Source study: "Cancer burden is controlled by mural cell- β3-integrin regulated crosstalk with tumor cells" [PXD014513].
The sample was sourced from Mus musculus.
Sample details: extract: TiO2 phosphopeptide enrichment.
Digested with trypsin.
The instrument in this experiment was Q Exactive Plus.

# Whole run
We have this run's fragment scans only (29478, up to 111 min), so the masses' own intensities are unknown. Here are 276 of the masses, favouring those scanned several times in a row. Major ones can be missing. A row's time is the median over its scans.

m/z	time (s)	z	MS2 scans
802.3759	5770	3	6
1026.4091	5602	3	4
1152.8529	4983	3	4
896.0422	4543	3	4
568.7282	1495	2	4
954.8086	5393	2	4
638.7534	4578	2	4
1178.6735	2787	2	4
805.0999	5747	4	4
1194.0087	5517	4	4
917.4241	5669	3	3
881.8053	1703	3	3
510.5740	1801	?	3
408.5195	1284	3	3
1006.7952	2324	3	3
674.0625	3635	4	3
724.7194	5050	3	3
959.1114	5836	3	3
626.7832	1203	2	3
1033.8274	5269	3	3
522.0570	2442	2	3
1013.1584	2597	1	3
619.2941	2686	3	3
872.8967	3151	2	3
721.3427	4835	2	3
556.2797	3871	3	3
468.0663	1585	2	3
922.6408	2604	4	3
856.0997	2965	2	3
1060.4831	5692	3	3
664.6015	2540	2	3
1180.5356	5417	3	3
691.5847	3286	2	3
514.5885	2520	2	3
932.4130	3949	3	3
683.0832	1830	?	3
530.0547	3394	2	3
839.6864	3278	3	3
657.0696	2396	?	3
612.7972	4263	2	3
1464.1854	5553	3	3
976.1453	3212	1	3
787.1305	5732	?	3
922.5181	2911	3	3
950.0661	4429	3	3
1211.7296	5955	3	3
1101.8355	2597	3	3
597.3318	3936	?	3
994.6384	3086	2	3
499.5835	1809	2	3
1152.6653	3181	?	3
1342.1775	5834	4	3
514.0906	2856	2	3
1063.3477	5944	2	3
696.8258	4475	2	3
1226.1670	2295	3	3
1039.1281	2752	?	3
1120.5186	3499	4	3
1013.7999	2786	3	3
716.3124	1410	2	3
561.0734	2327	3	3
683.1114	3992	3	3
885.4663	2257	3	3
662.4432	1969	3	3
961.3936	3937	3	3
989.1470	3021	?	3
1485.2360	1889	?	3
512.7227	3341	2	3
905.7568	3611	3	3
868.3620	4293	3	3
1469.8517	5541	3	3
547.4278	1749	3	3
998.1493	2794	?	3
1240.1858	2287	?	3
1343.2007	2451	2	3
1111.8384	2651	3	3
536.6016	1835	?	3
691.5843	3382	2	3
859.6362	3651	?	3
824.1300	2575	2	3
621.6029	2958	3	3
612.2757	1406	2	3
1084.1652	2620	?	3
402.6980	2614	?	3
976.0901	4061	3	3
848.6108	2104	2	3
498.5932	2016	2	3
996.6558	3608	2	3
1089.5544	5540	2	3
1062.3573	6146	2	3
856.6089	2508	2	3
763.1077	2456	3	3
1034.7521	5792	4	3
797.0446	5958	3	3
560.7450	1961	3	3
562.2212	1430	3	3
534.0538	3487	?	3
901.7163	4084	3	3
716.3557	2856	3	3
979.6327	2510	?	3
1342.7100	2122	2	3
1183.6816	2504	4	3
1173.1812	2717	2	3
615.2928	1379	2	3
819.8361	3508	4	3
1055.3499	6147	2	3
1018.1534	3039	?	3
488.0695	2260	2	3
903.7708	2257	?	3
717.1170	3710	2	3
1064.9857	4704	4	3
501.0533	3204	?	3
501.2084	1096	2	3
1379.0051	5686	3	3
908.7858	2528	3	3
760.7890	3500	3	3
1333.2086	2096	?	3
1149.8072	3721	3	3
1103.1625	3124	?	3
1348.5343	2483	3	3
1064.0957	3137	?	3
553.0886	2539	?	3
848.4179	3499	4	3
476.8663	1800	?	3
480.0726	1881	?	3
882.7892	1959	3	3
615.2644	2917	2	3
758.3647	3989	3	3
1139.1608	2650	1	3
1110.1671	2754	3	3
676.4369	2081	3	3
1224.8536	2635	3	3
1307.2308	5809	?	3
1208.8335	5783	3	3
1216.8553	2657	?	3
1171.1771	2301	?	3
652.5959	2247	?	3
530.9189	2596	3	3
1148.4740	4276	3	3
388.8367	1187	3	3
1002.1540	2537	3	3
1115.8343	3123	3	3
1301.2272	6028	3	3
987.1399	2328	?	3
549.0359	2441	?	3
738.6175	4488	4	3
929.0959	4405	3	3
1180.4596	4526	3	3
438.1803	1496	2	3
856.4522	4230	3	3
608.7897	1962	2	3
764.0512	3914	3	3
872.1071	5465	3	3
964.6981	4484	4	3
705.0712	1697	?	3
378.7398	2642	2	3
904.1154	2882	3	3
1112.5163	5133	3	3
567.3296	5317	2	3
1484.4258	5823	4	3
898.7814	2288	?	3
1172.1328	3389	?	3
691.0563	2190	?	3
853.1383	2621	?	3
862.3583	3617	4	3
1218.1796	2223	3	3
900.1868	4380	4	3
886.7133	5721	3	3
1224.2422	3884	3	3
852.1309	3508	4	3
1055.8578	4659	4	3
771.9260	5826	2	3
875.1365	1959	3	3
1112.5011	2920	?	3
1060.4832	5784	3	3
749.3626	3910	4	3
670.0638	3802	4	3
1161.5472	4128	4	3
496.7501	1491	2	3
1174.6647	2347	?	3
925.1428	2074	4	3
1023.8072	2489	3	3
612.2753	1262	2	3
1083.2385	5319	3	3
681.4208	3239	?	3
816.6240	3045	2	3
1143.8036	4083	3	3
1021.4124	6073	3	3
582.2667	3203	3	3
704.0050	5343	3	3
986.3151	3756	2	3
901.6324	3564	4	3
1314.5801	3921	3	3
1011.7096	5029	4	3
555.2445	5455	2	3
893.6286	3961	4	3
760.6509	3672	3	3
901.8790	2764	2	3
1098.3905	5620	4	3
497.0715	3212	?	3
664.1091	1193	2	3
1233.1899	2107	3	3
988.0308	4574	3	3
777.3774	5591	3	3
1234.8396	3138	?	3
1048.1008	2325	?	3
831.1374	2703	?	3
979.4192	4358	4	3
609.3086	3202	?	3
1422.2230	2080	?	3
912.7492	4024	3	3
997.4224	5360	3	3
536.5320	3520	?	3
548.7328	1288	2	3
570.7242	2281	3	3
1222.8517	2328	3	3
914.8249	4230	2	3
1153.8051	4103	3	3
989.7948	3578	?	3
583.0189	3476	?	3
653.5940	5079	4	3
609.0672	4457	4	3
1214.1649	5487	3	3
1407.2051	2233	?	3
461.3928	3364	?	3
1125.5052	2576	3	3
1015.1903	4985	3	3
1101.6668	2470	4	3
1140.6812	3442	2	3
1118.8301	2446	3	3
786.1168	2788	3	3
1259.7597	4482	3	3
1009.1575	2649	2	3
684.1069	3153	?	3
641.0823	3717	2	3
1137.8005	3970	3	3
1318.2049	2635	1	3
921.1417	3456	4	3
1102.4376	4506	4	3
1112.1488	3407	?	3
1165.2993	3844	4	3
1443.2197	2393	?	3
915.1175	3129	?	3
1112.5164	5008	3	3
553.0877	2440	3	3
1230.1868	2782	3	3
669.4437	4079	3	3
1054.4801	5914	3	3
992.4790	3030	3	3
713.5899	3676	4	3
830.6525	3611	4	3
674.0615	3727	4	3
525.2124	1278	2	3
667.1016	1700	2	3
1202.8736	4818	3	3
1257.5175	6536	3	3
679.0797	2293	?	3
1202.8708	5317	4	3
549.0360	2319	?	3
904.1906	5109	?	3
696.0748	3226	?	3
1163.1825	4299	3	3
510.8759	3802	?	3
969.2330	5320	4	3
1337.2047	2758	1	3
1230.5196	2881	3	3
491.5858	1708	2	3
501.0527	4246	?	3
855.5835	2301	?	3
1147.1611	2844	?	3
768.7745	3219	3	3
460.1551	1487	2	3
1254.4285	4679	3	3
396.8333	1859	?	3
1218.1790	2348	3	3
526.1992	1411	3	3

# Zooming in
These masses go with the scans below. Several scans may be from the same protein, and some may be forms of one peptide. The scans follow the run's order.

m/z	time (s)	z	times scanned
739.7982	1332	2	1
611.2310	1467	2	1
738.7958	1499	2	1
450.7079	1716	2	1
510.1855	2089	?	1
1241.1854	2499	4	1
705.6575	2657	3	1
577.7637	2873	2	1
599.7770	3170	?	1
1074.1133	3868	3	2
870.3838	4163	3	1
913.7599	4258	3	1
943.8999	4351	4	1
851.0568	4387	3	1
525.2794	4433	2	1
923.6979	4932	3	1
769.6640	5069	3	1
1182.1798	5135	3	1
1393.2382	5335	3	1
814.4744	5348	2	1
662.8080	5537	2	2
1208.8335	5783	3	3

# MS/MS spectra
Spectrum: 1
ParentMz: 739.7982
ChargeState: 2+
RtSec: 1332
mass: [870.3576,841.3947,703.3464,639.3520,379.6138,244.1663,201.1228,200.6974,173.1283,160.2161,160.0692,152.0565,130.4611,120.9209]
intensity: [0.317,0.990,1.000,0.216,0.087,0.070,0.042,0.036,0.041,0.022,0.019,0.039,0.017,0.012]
Peak labels: a2 at 173.1283, b2 at 201.1228, y2 at 244.1663, y6 at 703.3464, y7 at 870.3576
Ranked matches:
1. VTSSM[Oxidation]SS[Phospho]PSM[Oxidation]QPK (low)
2. VTSS[Phospho]M[Oxidation]SSPSM[Oxidation]QPK (very low)
3. VTS[Phospho]SM[Oxidation]SSPSM[Oxidation]QPK (very low)
4. VTSSM[Oxidation]S[Phospho]SPSM[Oxidation]QPK (very low)
Too few site-determining ions to place the modification firmly.
From: Liprin-alpha 1 (Ppfia1, B8QI33)

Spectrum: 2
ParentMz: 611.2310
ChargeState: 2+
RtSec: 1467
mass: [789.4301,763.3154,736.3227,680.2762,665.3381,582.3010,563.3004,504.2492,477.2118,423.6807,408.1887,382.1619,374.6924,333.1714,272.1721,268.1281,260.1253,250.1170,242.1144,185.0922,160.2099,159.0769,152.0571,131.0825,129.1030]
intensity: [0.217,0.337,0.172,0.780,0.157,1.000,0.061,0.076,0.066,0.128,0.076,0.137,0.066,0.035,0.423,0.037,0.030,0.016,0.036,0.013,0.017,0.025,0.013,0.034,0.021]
Peak labels: a2 at 131.0825, b2 at 159.0769, internal PS at 185.0922, b3-H2O at 242.1144, b3 at 260.1253, y2 at 272.1721, y7-H3PO4²⁺ at 382.1619, y6-H3PO4 at 582.3010, y6 at 680.2762, y7-H3PO4 at 763.3154
Ranked matches:
1. SATTT[Phospho]PSGS[Phospho]PR (high)
From: AP2-associated protein kinase 1 (Aak1, Q3UHJ0)

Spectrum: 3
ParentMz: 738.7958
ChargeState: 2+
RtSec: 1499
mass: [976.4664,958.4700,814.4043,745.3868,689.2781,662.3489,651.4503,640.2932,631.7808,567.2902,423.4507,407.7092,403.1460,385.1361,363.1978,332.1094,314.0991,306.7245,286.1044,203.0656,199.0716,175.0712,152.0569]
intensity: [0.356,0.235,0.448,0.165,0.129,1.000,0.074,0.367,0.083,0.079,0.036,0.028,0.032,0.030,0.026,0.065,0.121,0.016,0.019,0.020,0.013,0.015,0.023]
Peak labels: a2 at 175.0712, b2 at 203.0656, b3-H2O at 314.0991, b3 at 332.1094, y3 at 363.1978, b4-H2O at 385.1361, b4 at 403.1460, y6 at 662.3489, y7-H3PO4 at 745.3868, y10-H3PO4 at 976.4664
Ranked matches:
1. DSEAGSST[Phospho]PTTSTR (moderate)
2. DSEAGS[Phospho]STPTTSTR (very low)
Too few site-determining ions to place the modification firmly.
From: SWI/SNF-related matrix-associated actin-dependent regulator of chromatin subfamily A member 4 (Smarca4, Q3TKT4)

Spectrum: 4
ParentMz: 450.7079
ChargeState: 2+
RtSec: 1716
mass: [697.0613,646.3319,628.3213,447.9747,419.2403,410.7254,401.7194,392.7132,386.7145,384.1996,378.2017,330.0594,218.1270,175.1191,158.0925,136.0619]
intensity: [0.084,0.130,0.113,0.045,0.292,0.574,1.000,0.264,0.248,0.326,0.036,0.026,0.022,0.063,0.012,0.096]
Peak labels: y1-NH3 at 158.0925, y1 at 175.1191, b4-H3PO4 at 384.1996, precursor-H3PO4²⁺ at 401.7194, y3 at 419.2403, b6-H3PO4 at 628.3213, y6-H3PO4 at 646.3319
Ranked matches:
1. RASS[Phospho]PFR (high)
2. RAS[Phospho]SPFR (very low)
Too few site-determining ions to place the modification firmly.
From: Nucleolar and coiled-body phosphoprotein 1 (Nolc1, E9Q5C9)

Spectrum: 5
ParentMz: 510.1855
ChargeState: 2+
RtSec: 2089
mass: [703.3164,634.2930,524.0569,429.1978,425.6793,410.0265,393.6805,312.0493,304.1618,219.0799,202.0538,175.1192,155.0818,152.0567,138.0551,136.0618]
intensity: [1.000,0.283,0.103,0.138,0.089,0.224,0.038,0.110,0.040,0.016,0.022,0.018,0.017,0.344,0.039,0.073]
Peak labels: b2-CH4SO at 155.0818, y1 at 175.1192, b2 at 219.0799, y2 at 304.1618, y7-H3PO4²⁺ at 425.6793, y5 at 634.2930, y6-H3PO4 at 703.3164
Ranked matches:
1. AM[Oxidation]S[Phospho]GSWER (very high)
From: Reticulophagy regulator 3 (Retreg3, Q9CQV4)

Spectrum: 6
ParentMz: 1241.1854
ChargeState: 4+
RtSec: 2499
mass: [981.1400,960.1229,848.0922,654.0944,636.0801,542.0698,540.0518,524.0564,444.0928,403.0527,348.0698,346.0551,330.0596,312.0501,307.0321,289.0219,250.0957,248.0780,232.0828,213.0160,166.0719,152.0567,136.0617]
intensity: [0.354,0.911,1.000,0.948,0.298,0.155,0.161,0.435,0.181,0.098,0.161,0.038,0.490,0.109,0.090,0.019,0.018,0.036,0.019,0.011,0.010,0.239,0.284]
Peak labels: no assignments
Ranked matches: unidentified

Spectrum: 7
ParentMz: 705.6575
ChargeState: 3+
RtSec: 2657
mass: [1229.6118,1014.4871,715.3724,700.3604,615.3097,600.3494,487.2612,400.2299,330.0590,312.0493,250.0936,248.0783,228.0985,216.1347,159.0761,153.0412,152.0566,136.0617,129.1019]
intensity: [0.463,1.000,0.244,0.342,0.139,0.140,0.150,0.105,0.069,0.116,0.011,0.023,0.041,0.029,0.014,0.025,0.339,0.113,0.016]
Peak labels: no assignments
Ranked matches: no peptide assigned

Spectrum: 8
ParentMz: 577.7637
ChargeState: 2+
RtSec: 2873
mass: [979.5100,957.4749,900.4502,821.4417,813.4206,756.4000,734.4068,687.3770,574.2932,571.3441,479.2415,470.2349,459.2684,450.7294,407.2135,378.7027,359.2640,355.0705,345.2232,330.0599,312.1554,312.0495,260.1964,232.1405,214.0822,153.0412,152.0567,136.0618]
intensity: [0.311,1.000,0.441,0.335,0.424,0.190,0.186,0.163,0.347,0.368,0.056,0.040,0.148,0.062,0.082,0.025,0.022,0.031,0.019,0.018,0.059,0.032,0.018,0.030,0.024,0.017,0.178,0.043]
Peak labels: y2 at 232.1405, y3 at 345.2232, y7-H3PO4²⁺ at 378.7027, y8-H3PO4²⁺ at 407.2135, y9-H3PO4²⁺ at 450.7294, y4 at 459.2684, y10-H3PO4²⁺ at 479.2415, y5 at 574.2932, y6 at 687.3770, y7-H3PO4 at 756.4000, y8-H3PO4 at 813.4206, y9-H3PO4 at 900.4502, y10-H3PO4 at 957.4749
Ranked matches:
1. VGSGS[Phospho]LDNLGR (very high)
From: Liprin-alpha 1 (Ppfia1, B8QI33)
Probable second peptide in the scan: SSGTSYPDVLK, charge 2, m/z 577.29; its peaks: y2 at 260.1964, y3 at 359.2640, y5 at 571.3441, y6 at 734.4068, y7 at 821.4417, y9 at 979.5100

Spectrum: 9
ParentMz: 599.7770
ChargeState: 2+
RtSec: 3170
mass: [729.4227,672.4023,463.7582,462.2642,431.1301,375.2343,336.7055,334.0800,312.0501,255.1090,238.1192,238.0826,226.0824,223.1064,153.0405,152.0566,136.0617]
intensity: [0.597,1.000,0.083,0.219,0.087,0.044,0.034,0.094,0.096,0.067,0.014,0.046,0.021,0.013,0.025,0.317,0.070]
Peak labels: y6²⁺ at 336.7055, y3 at 375.2343, y4 at 462.2642, y9-H3PO4²⁺ at 463.7582, y6 at 672.4023, y7 at 729.4227
Ranked matches:
1. SSS[Phospho]QGPLSSIR (low)
2. SS[Phospho]SQGPLSSIR (very low)
3. S[Phospho]SSQGPLSSIR (very low)
Too few site-determining ions to place the modification firmly.
From: SH3 domain-containing protein 19 (Sh3d19, A0A571BEF4)

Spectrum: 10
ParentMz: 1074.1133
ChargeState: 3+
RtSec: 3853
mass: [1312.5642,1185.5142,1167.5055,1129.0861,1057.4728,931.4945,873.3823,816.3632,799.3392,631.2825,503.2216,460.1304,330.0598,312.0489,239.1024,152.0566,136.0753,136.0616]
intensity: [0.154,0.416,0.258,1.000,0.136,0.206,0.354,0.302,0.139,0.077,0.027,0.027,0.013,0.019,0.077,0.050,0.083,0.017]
Peak labels: imm. Y at 136.0753, y2 at 239.1024, internal DNDD at 460.1304, b5 at 503.2216, b6 at 631.2825, b9-NH3 at 799.3392, b9 at 816.3632, b10 at 873.3823, b12 at 1057.4728, b13-H2O at 1167.5055, b13 at 1185.5142, b15-NH3 at 1312.5642
Ranked matches:
1. FPSGNQGGAGPSQGSGGGTGGSVYTEDNDDDLYG (low)
From: Transitional endoplasmic reticulum ATPase (Vcp, Q01853), if the peptide is right

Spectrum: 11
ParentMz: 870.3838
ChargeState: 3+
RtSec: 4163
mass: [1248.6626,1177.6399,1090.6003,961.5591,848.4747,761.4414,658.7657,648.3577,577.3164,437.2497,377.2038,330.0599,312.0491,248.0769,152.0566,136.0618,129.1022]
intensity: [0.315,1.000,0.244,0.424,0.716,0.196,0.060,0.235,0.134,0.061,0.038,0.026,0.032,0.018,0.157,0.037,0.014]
Peak labels: y1-H2O at 129.1022, y3 at 377.2038, y5 at 577.3164, y6 at 648.3577, y7 at 761.4414, y8 at 848.4747, y9 at 961.5591, y10 at 1090.6003, y11 at 1177.6399, y12 at 1248.6626
Ranked matches:
1. SSKGS[Phospho]PTGSS[Phospho]PNNASELSLASLTEK (very low)
2. SSKGS[Phospho]PTGS[Phospho]SPNNASELSLASLTEK (very low)
3. SS[Phospho]KGSPTGSS[Phospho]PNNASELSLASLTEK (very low)
4. SS[Phospho]KGS[Phospho]PTGSSPNNASELSLASLTEK (very low)
Too few site-determining ions to place the modification firmly.
From: Cytospin-B (Specc1, Q5SXY1), if the peptide is right

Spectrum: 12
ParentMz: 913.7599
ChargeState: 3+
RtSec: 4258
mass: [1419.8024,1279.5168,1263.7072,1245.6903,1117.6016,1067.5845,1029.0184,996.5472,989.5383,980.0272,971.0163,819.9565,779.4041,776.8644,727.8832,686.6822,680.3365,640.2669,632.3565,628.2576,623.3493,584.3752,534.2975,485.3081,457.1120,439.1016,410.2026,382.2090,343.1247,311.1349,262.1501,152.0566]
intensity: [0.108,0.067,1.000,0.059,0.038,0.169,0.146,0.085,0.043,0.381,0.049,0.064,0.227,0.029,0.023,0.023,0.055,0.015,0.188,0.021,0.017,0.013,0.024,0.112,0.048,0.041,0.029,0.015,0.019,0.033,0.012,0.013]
Peak labels: b4-H3PO4 at 343.1247, y4 at 485.3081, y10²⁺ at 534.2975, y5 at 584.3752, y12-H2O²⁺ at 623.3493, b7-H3PO4 at 628.2576, y12²⁺ at 632.3565, y9 at 996.5472, y10 at 1067.5845, y12-H2O at 1245.6903, y12 at 1263.7072, b13-H3PO4 at 1279.5168, y14 at 1419.8024
Ranked matches:
1. DSAS[Phospho]PSTSSFC[Carbamidomethyl]LGVPVATSSHVPIQK (low)
2. DS[Phospho]ASPSTSSFC[Carbamidomethyl]LGVPVATSSHVPIQK (very low)
3. DSASPS[Phospho]TSSFC[Carbamidomethyl]LGVPVATSSHVPIQK (very low)
4. DSASPSTSS[Phospho]FC[Carbamidomethyl]LGVPVATSSHVPIQK (very low)
Too few site-determining ions to place the modification firmly.
From: Cullin-4B (Cul4b, A2A432), if the peptide is right

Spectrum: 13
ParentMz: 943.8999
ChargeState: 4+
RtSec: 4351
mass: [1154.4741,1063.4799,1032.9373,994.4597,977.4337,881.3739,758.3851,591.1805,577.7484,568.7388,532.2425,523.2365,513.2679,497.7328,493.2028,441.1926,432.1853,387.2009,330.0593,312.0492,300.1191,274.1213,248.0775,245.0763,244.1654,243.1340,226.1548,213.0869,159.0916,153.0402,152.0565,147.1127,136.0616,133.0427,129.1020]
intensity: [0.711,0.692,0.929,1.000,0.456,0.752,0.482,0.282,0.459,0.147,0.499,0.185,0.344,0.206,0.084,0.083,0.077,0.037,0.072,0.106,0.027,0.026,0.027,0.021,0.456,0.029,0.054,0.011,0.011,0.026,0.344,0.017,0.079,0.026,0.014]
Peak labels: y1-H2O at 129.1020, imm. C(cam) at 133.0427, y1 at 147.1127, internal DP at 213.0869, y2-H2O at 226.1548, internal EL at 243.1340, y2 at 244.1654, internal LC[Carbamidomethyl] at 274.1213, internal PSD at 300.1191, b8-H2O²⁺ at 432.1853, b8²⁺ at 441.1926, b9²⁺ at 497.7328, y5 at 513.2679, b10-H2O²⁺ at 568.7388, b10²⁺ at 577.7484, internal PGS[Phospho]PGD at 591.1805, b8 at 881.3739, b9-NH3 at 977.4337, b9 at 994.4597, y19-H3PO4²⁺ at 1032.9373
Ranked matches:
1. QQEHSAAELC[Carbamidomethyl]LLETPSDITC[Carbamidomethyl]HMEEEPGS[Phospho]PGDPK (low)
2. QQEHSAAELC[Carbamidomethyl]LLETPS[Phospho]DITC[Carbamidomethyl]HMEEEPGSPGDPK (very low)
Too few site-determining ions to place the modification firmly.
From: Chromatin assembly factor 1 subunit A (Chaf1a, Q9QWF0), if the peptide is right

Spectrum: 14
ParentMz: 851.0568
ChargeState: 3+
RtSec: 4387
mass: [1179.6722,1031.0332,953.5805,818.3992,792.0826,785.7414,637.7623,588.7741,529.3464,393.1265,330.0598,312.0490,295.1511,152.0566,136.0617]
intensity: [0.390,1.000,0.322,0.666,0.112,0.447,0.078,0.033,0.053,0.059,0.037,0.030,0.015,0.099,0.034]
Peak labels: b3-H3PO4 at 393.1265, y4 at 529.3464, b11-H3PO4²⁺ at 637.7623, precursor-H3PO4³⁺ at 818.3992, y8 at 953.5805, y18²⁺ at 1031.0332, y10 at 1179.6722
Ranked matches:
1. S[Phospho]RS[Phospho]PPDRDATEPEPLVDQLIR (low)
From: F-box/WD repeat-containing protein 8 (Fbxw8, Q8BIA4), if the peptide is right

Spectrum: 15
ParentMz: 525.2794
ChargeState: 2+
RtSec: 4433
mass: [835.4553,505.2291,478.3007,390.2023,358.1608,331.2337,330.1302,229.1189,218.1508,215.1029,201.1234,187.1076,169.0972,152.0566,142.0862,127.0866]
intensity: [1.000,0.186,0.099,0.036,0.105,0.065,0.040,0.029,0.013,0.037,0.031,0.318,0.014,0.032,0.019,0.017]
Peak labels: a2 at 187.1076, y2-NH3 at 201.1234, b2 at 215.1029, y2 at 218.1508, internal DL at 229.1189, b3 at 330.1302, y3 at 331.2337, internal DLE at 358.1608, internal LEF at 390.2023, y4 at 478.3007, internal DLEF at 505.2291, y7 at 835.4553
Ranked matches:
1. DVDLEFLAK (very high)
From: Transitional endoplasmic reticulum ATPase (Vcp, Q01853)

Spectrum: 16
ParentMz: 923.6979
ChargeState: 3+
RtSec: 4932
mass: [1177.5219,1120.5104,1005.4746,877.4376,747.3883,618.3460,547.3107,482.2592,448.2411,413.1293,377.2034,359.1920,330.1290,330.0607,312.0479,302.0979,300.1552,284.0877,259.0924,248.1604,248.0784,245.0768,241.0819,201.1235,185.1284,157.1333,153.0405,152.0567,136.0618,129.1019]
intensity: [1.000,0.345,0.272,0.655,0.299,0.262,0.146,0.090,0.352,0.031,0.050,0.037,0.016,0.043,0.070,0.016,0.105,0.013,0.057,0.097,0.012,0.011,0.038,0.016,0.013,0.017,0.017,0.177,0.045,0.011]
Peak labels: y1-H2O at 129.1019, a2 at 157.1333, b2 at 185.1284, internal EE-H2O at 241.0819, internal DE at 245.0768, y2 at 248.1604, internal EE at 259.0924, internal EGD-H2O at 284.0877, b3 at 300.1552, internal EGD at 302.0979, internal EEA at 330.1290, y3-H2O at 359.1920, y3 at 377.2034, y4 at 448.2411, b5-H3PO4 at 482.2592, y5 at 547.3107, y6 at 618.3460, y7 at 747.3883, y9 at 1005.4746, y10 at 1120.5104, y11 at 1177.5219
Ranked matches:
1. ALDIS[Phospho]LS[Phospho]SEEEEEGDEEEAVAETK (low)
2. ALDIS[Phospho]LSS[Phospho]EEEEEGDEEEAVAETK (very low)
3. ALDISLS[Phospho]S[Phospho]EEEEEGDEEEAVAETK (very low)
Too few site-determining ions to place the modification firmly.
From: pre-rRNA 2'-O-ribose RNA methyltransferase FTSJ3 (Ftsj3, Q9DBE9)

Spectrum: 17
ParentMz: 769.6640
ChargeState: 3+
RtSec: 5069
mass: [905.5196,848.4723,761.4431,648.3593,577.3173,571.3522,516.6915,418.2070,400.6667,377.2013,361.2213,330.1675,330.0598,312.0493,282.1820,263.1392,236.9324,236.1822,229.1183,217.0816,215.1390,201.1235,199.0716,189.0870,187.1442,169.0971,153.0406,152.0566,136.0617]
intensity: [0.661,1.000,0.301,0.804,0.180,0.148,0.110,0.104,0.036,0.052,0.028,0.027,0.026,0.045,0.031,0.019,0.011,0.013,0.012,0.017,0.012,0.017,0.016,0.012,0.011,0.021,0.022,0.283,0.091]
Peak labels: internal LT-CO at 187.1442, internal SE-CO at 189.0870, internal SE-H2O at 199.0716, internal LS at 201.1235, internal LT at 215.1390, internal SE at 217.0816, internal SEL at 330.1675, y3 at 377.2013, y5 at 577.3173, y6 at 648.3593, y7 at 761.4431, y8 at 848.4723
Ranked matches:
1. GS[Phospho]PTGSS[Phospho]PNNASELSLASLTEK (very low)
2. GSPTGS[Phospho]S[Phospho]PNNASELSLASLTEK (very low)
3. GS[Phospho]PTGS[Phospho]SPNNASELSLASLTEK (very low)
Too few site-determining ions to place the modification firmly.
From: Cytospin-B (Specc1, Q5SXY1), if the peptide is right

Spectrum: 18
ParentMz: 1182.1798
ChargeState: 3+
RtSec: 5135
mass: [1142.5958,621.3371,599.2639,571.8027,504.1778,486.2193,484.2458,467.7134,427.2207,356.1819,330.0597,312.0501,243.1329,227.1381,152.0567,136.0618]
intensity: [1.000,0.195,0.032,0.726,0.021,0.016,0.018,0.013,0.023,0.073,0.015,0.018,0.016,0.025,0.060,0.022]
Peak labels: b2 at 227.1381, internal LE at 243.1329, b3 at 356.1819, b4 at 427.2207, b5 at 484.2458, y10²⁺ at 571.8027, b6 at 599.2639, y11²⁺ at 621.3371, y10 at 1142.5958
Ranked matches:
1. [Acetyl]-ALEAGDMEEGQLSDSDS[Phospho]DMTVVPSDRPLQMAK (very low)
2. [Acetyl]-ALEAGDMEEGQLSDS[Phospho]DSDMTVVPSDRPLQMAK (very low)
3. [Acetyl]-ALEAGDMEEGQLS[Phospho]DSDSDMTVVPSDRPLQMAK (very low)
4. [Acetyl]-ALEAGDMEEGQLSDSDSDMT[Phospho]VVPSDRPLQMAK (very low)
Too few site-determining ions to place the modification firmly.
From: Phosphorylated adapter RNA export protein (Phax, Q9JJT9), if the peptide is right

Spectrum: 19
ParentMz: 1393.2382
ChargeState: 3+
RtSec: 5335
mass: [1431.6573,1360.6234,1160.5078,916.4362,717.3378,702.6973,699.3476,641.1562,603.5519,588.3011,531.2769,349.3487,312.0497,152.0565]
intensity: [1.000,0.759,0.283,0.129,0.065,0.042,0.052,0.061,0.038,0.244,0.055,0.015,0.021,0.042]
Peak labels: no assignments
Ranked matches: no peptide assigned

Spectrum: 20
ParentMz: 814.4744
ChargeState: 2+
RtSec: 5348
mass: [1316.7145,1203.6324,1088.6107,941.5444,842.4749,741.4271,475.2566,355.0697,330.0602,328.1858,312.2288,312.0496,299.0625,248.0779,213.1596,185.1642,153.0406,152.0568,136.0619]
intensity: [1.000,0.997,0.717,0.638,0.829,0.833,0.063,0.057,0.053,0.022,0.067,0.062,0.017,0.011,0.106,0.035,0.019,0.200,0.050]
Peak labels: a2 at 185.1642, b2 at 213.1596, b3 at 312.2288, internal VLD at 328.1858, internal VLDF at 475.2566, y7 at 741.4271, y8 at 842.4749, y9 at 941.5444, y10 at 1088.6107, y11 at 1203.6324, y12 at 1316.7145
Ranked matches:
1. VLVLDFVTPTPLGTR (very high)
From: Thioredoxin reductase 1, cytoplasmic (Txnrd1, Q9JMH6)

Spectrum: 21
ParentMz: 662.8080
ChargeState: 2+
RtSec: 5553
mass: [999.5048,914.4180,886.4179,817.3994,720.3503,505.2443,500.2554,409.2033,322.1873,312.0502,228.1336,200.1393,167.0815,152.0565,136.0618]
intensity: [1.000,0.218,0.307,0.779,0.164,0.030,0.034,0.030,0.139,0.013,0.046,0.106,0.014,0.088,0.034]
Peak labels: a2 at 200.1393, b2 at 228.1336, y2 at 322.1873, y6²⁺ at 409.2033, y8-H3PO4²⁺ at 500.2554, y5 at 720.3503, y6 at 817.3994, y7-H3PO4 at 886.4179, y8-H3PO4 at 999.5048
Ranked matches:
1. NIIS[Phospho]PPWDFR (very high)
From: Cell division cycle protein 16 homolog (Cdc16, Q8R349)

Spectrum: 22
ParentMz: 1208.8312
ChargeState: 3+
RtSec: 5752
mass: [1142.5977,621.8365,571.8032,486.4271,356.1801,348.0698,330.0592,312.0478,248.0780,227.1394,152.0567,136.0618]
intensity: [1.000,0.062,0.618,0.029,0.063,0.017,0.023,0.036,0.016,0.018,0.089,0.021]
Peak labels: b2 at 227.1394, b3 at 356.1801, y10²⁺ at 571.8032, y10 at 1142.5977
Ranked matches:
1. [Acetyl]-ALEAGDMEEGQLS[Phospho]DSDS[Phospho]DMTVVPSDRPLQMAK (very low)
2. [Acetyl]-ALEAGDMEEGQLS[Phospho]DS[Phospho]DSDMTVVPSDRPLQMAK (very low)
3. [Acetyl]-ALEAGDMEEGQLSDS[Phospho]DS[Phospho]DMTVVPSDRPLQMAK (very low)
4. [Acetyl]-ALEAGDMEEGQLSDSDS[Phospho]DMT[Phospho]VVPSDRPLQMAK (very low)
Too few site-determining ions to place the modification firmly.
From: Phosphorylated adapter RNA export protein (Phax, Q9JJT9), if the peptide is right

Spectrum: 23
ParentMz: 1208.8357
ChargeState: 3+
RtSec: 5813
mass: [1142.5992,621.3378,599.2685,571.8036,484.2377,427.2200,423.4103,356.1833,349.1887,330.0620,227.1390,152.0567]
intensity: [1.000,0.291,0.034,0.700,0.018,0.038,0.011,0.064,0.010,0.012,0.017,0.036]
Peak labels: b2 at 227.1390, y3 at 349.1887, b3 at 356.1833, b4 at 427.2200, b5 at 484.2377, y10²⁺ at 571.8036, b6 at 599.2685, y11²⁺ at 621.3378, y10 at 1142.5992
Ranked matches:
1. [Acetyl]-ALEAGDMEEGQLS[Phospho]DSDS[Phospho]DMTVVPSDRPLQMAK (very low)
2. [Acetyl]-ALEAGDMEEGQLS[Phospho]DS[Phospho]DSDMTVVPSDRPLQMAK (very low)
3. [Acetyl]-ALEAGDMEEGQLSDS[Phospho]DS[Phospho]DMTVVPSDRPLQMAK (very low)
4. [Acetyl]-ALEAGDMEEGQLSDSDS[Phospho]DMT[Phospho]VVPSDRPLQMAK (very low)
Too few site-determining ions to place the modification firmly.
From: Phosphorylated adapter RNA export protein (Phax, Q9JJT9), if the peptide is right

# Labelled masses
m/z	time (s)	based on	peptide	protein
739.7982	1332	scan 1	VTSSM[Oxidation]SS[Phospho]PSM[Oxidation]QPK (site uncertain)	Ppfia1
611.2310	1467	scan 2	SATTT[Phospho]PSGS[Phospho]PR	Aak1
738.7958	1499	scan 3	DSEAGSST[Phospho]PTTSTR (site uncertain)	Smarca4
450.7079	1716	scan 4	RASS[Phospho]PFR (site uncertain)	Nolc1
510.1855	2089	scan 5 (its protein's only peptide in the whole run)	AM[Oxidation]S[Phospho]GSWER	Retreg3 (rests on one peptide)
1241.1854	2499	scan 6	unlabelled	-
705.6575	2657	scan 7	unlabelled	-
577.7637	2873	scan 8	VGSGS[Phospho]LDNLGR	Ppfia1
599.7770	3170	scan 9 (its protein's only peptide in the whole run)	SSS[Phospho]QGPLSSIR (site uncertain)	Sh3d19 (rests on one peptide)
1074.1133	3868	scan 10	FPSGNQGGAGPSQGSGGGTGGSVYTEDNDDDLYG (uncertain)	Vcp, if the peptide is right
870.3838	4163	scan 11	SSKGS[Phospho]PTGSS[Phospho]PNNASELSLASLTEK (only a guess)	Specc1, if the peptide is right
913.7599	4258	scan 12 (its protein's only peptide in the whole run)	DSAS[Phospho]PSTSSFC[Carbamidomethyl]LGVPVATSSHVPIQK (uncertain)	Cul4b, if the peptide is right (rests on one peptide)
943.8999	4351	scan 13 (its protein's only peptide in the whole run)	QQEHSAAELC[Carbamidomethyl]LLETPSDITC[Carbamidomethyl]HMEEEPGS[Phospho]PGDPK (only a guess)	Chaf1a, if the peptide is right (rests on one peptide)
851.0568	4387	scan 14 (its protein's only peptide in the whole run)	S[Phospho]RS[Phospho]PPDRDATEPEPLVDQLIR (uncertain)	Fbxw8, if the peptide is right (rests on one peptide)
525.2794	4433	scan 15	DVDLEFLAK	Vcp
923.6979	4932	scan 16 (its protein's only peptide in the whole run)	ALDIS[Phospho]LS[Phospho]SEEEEEGDEEEAVAETK (site uncertain)	Ftsj3 (rests on one peptide)
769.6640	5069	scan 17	GS[Phospho]PTGSS[Phospho]PNNASELSLASLTEK (only a guess)	Specc1, if the peptide is right
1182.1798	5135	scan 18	[Acetyl]-ALEAGDMEEGQLSDSDS[Phospho]DMTVVPSDRPLQMAK (only a guess)	Phax, if the peptide is right
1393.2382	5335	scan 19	unlabelled	-
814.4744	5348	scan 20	VLVLDFVTPTPLGTR	Txnrd1
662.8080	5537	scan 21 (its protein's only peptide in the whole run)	NIIS[Phospho]PPWDFR	Cdc16 (rests on one peptide)
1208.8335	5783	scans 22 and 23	[Acetyl]-ALEAGDMEEGQLS[Phospho]DSDS[Phospho]DMTVVPSDRPLQMAK (only a guess)	Phax, if the peptide is right

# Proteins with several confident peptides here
- Scans 1 and 8: 2 peptides of Liprin-alpha 1 (Ppfia1, B8QI33). These scans cover residues 688-698 and 1231-1243 of its 1267 residues.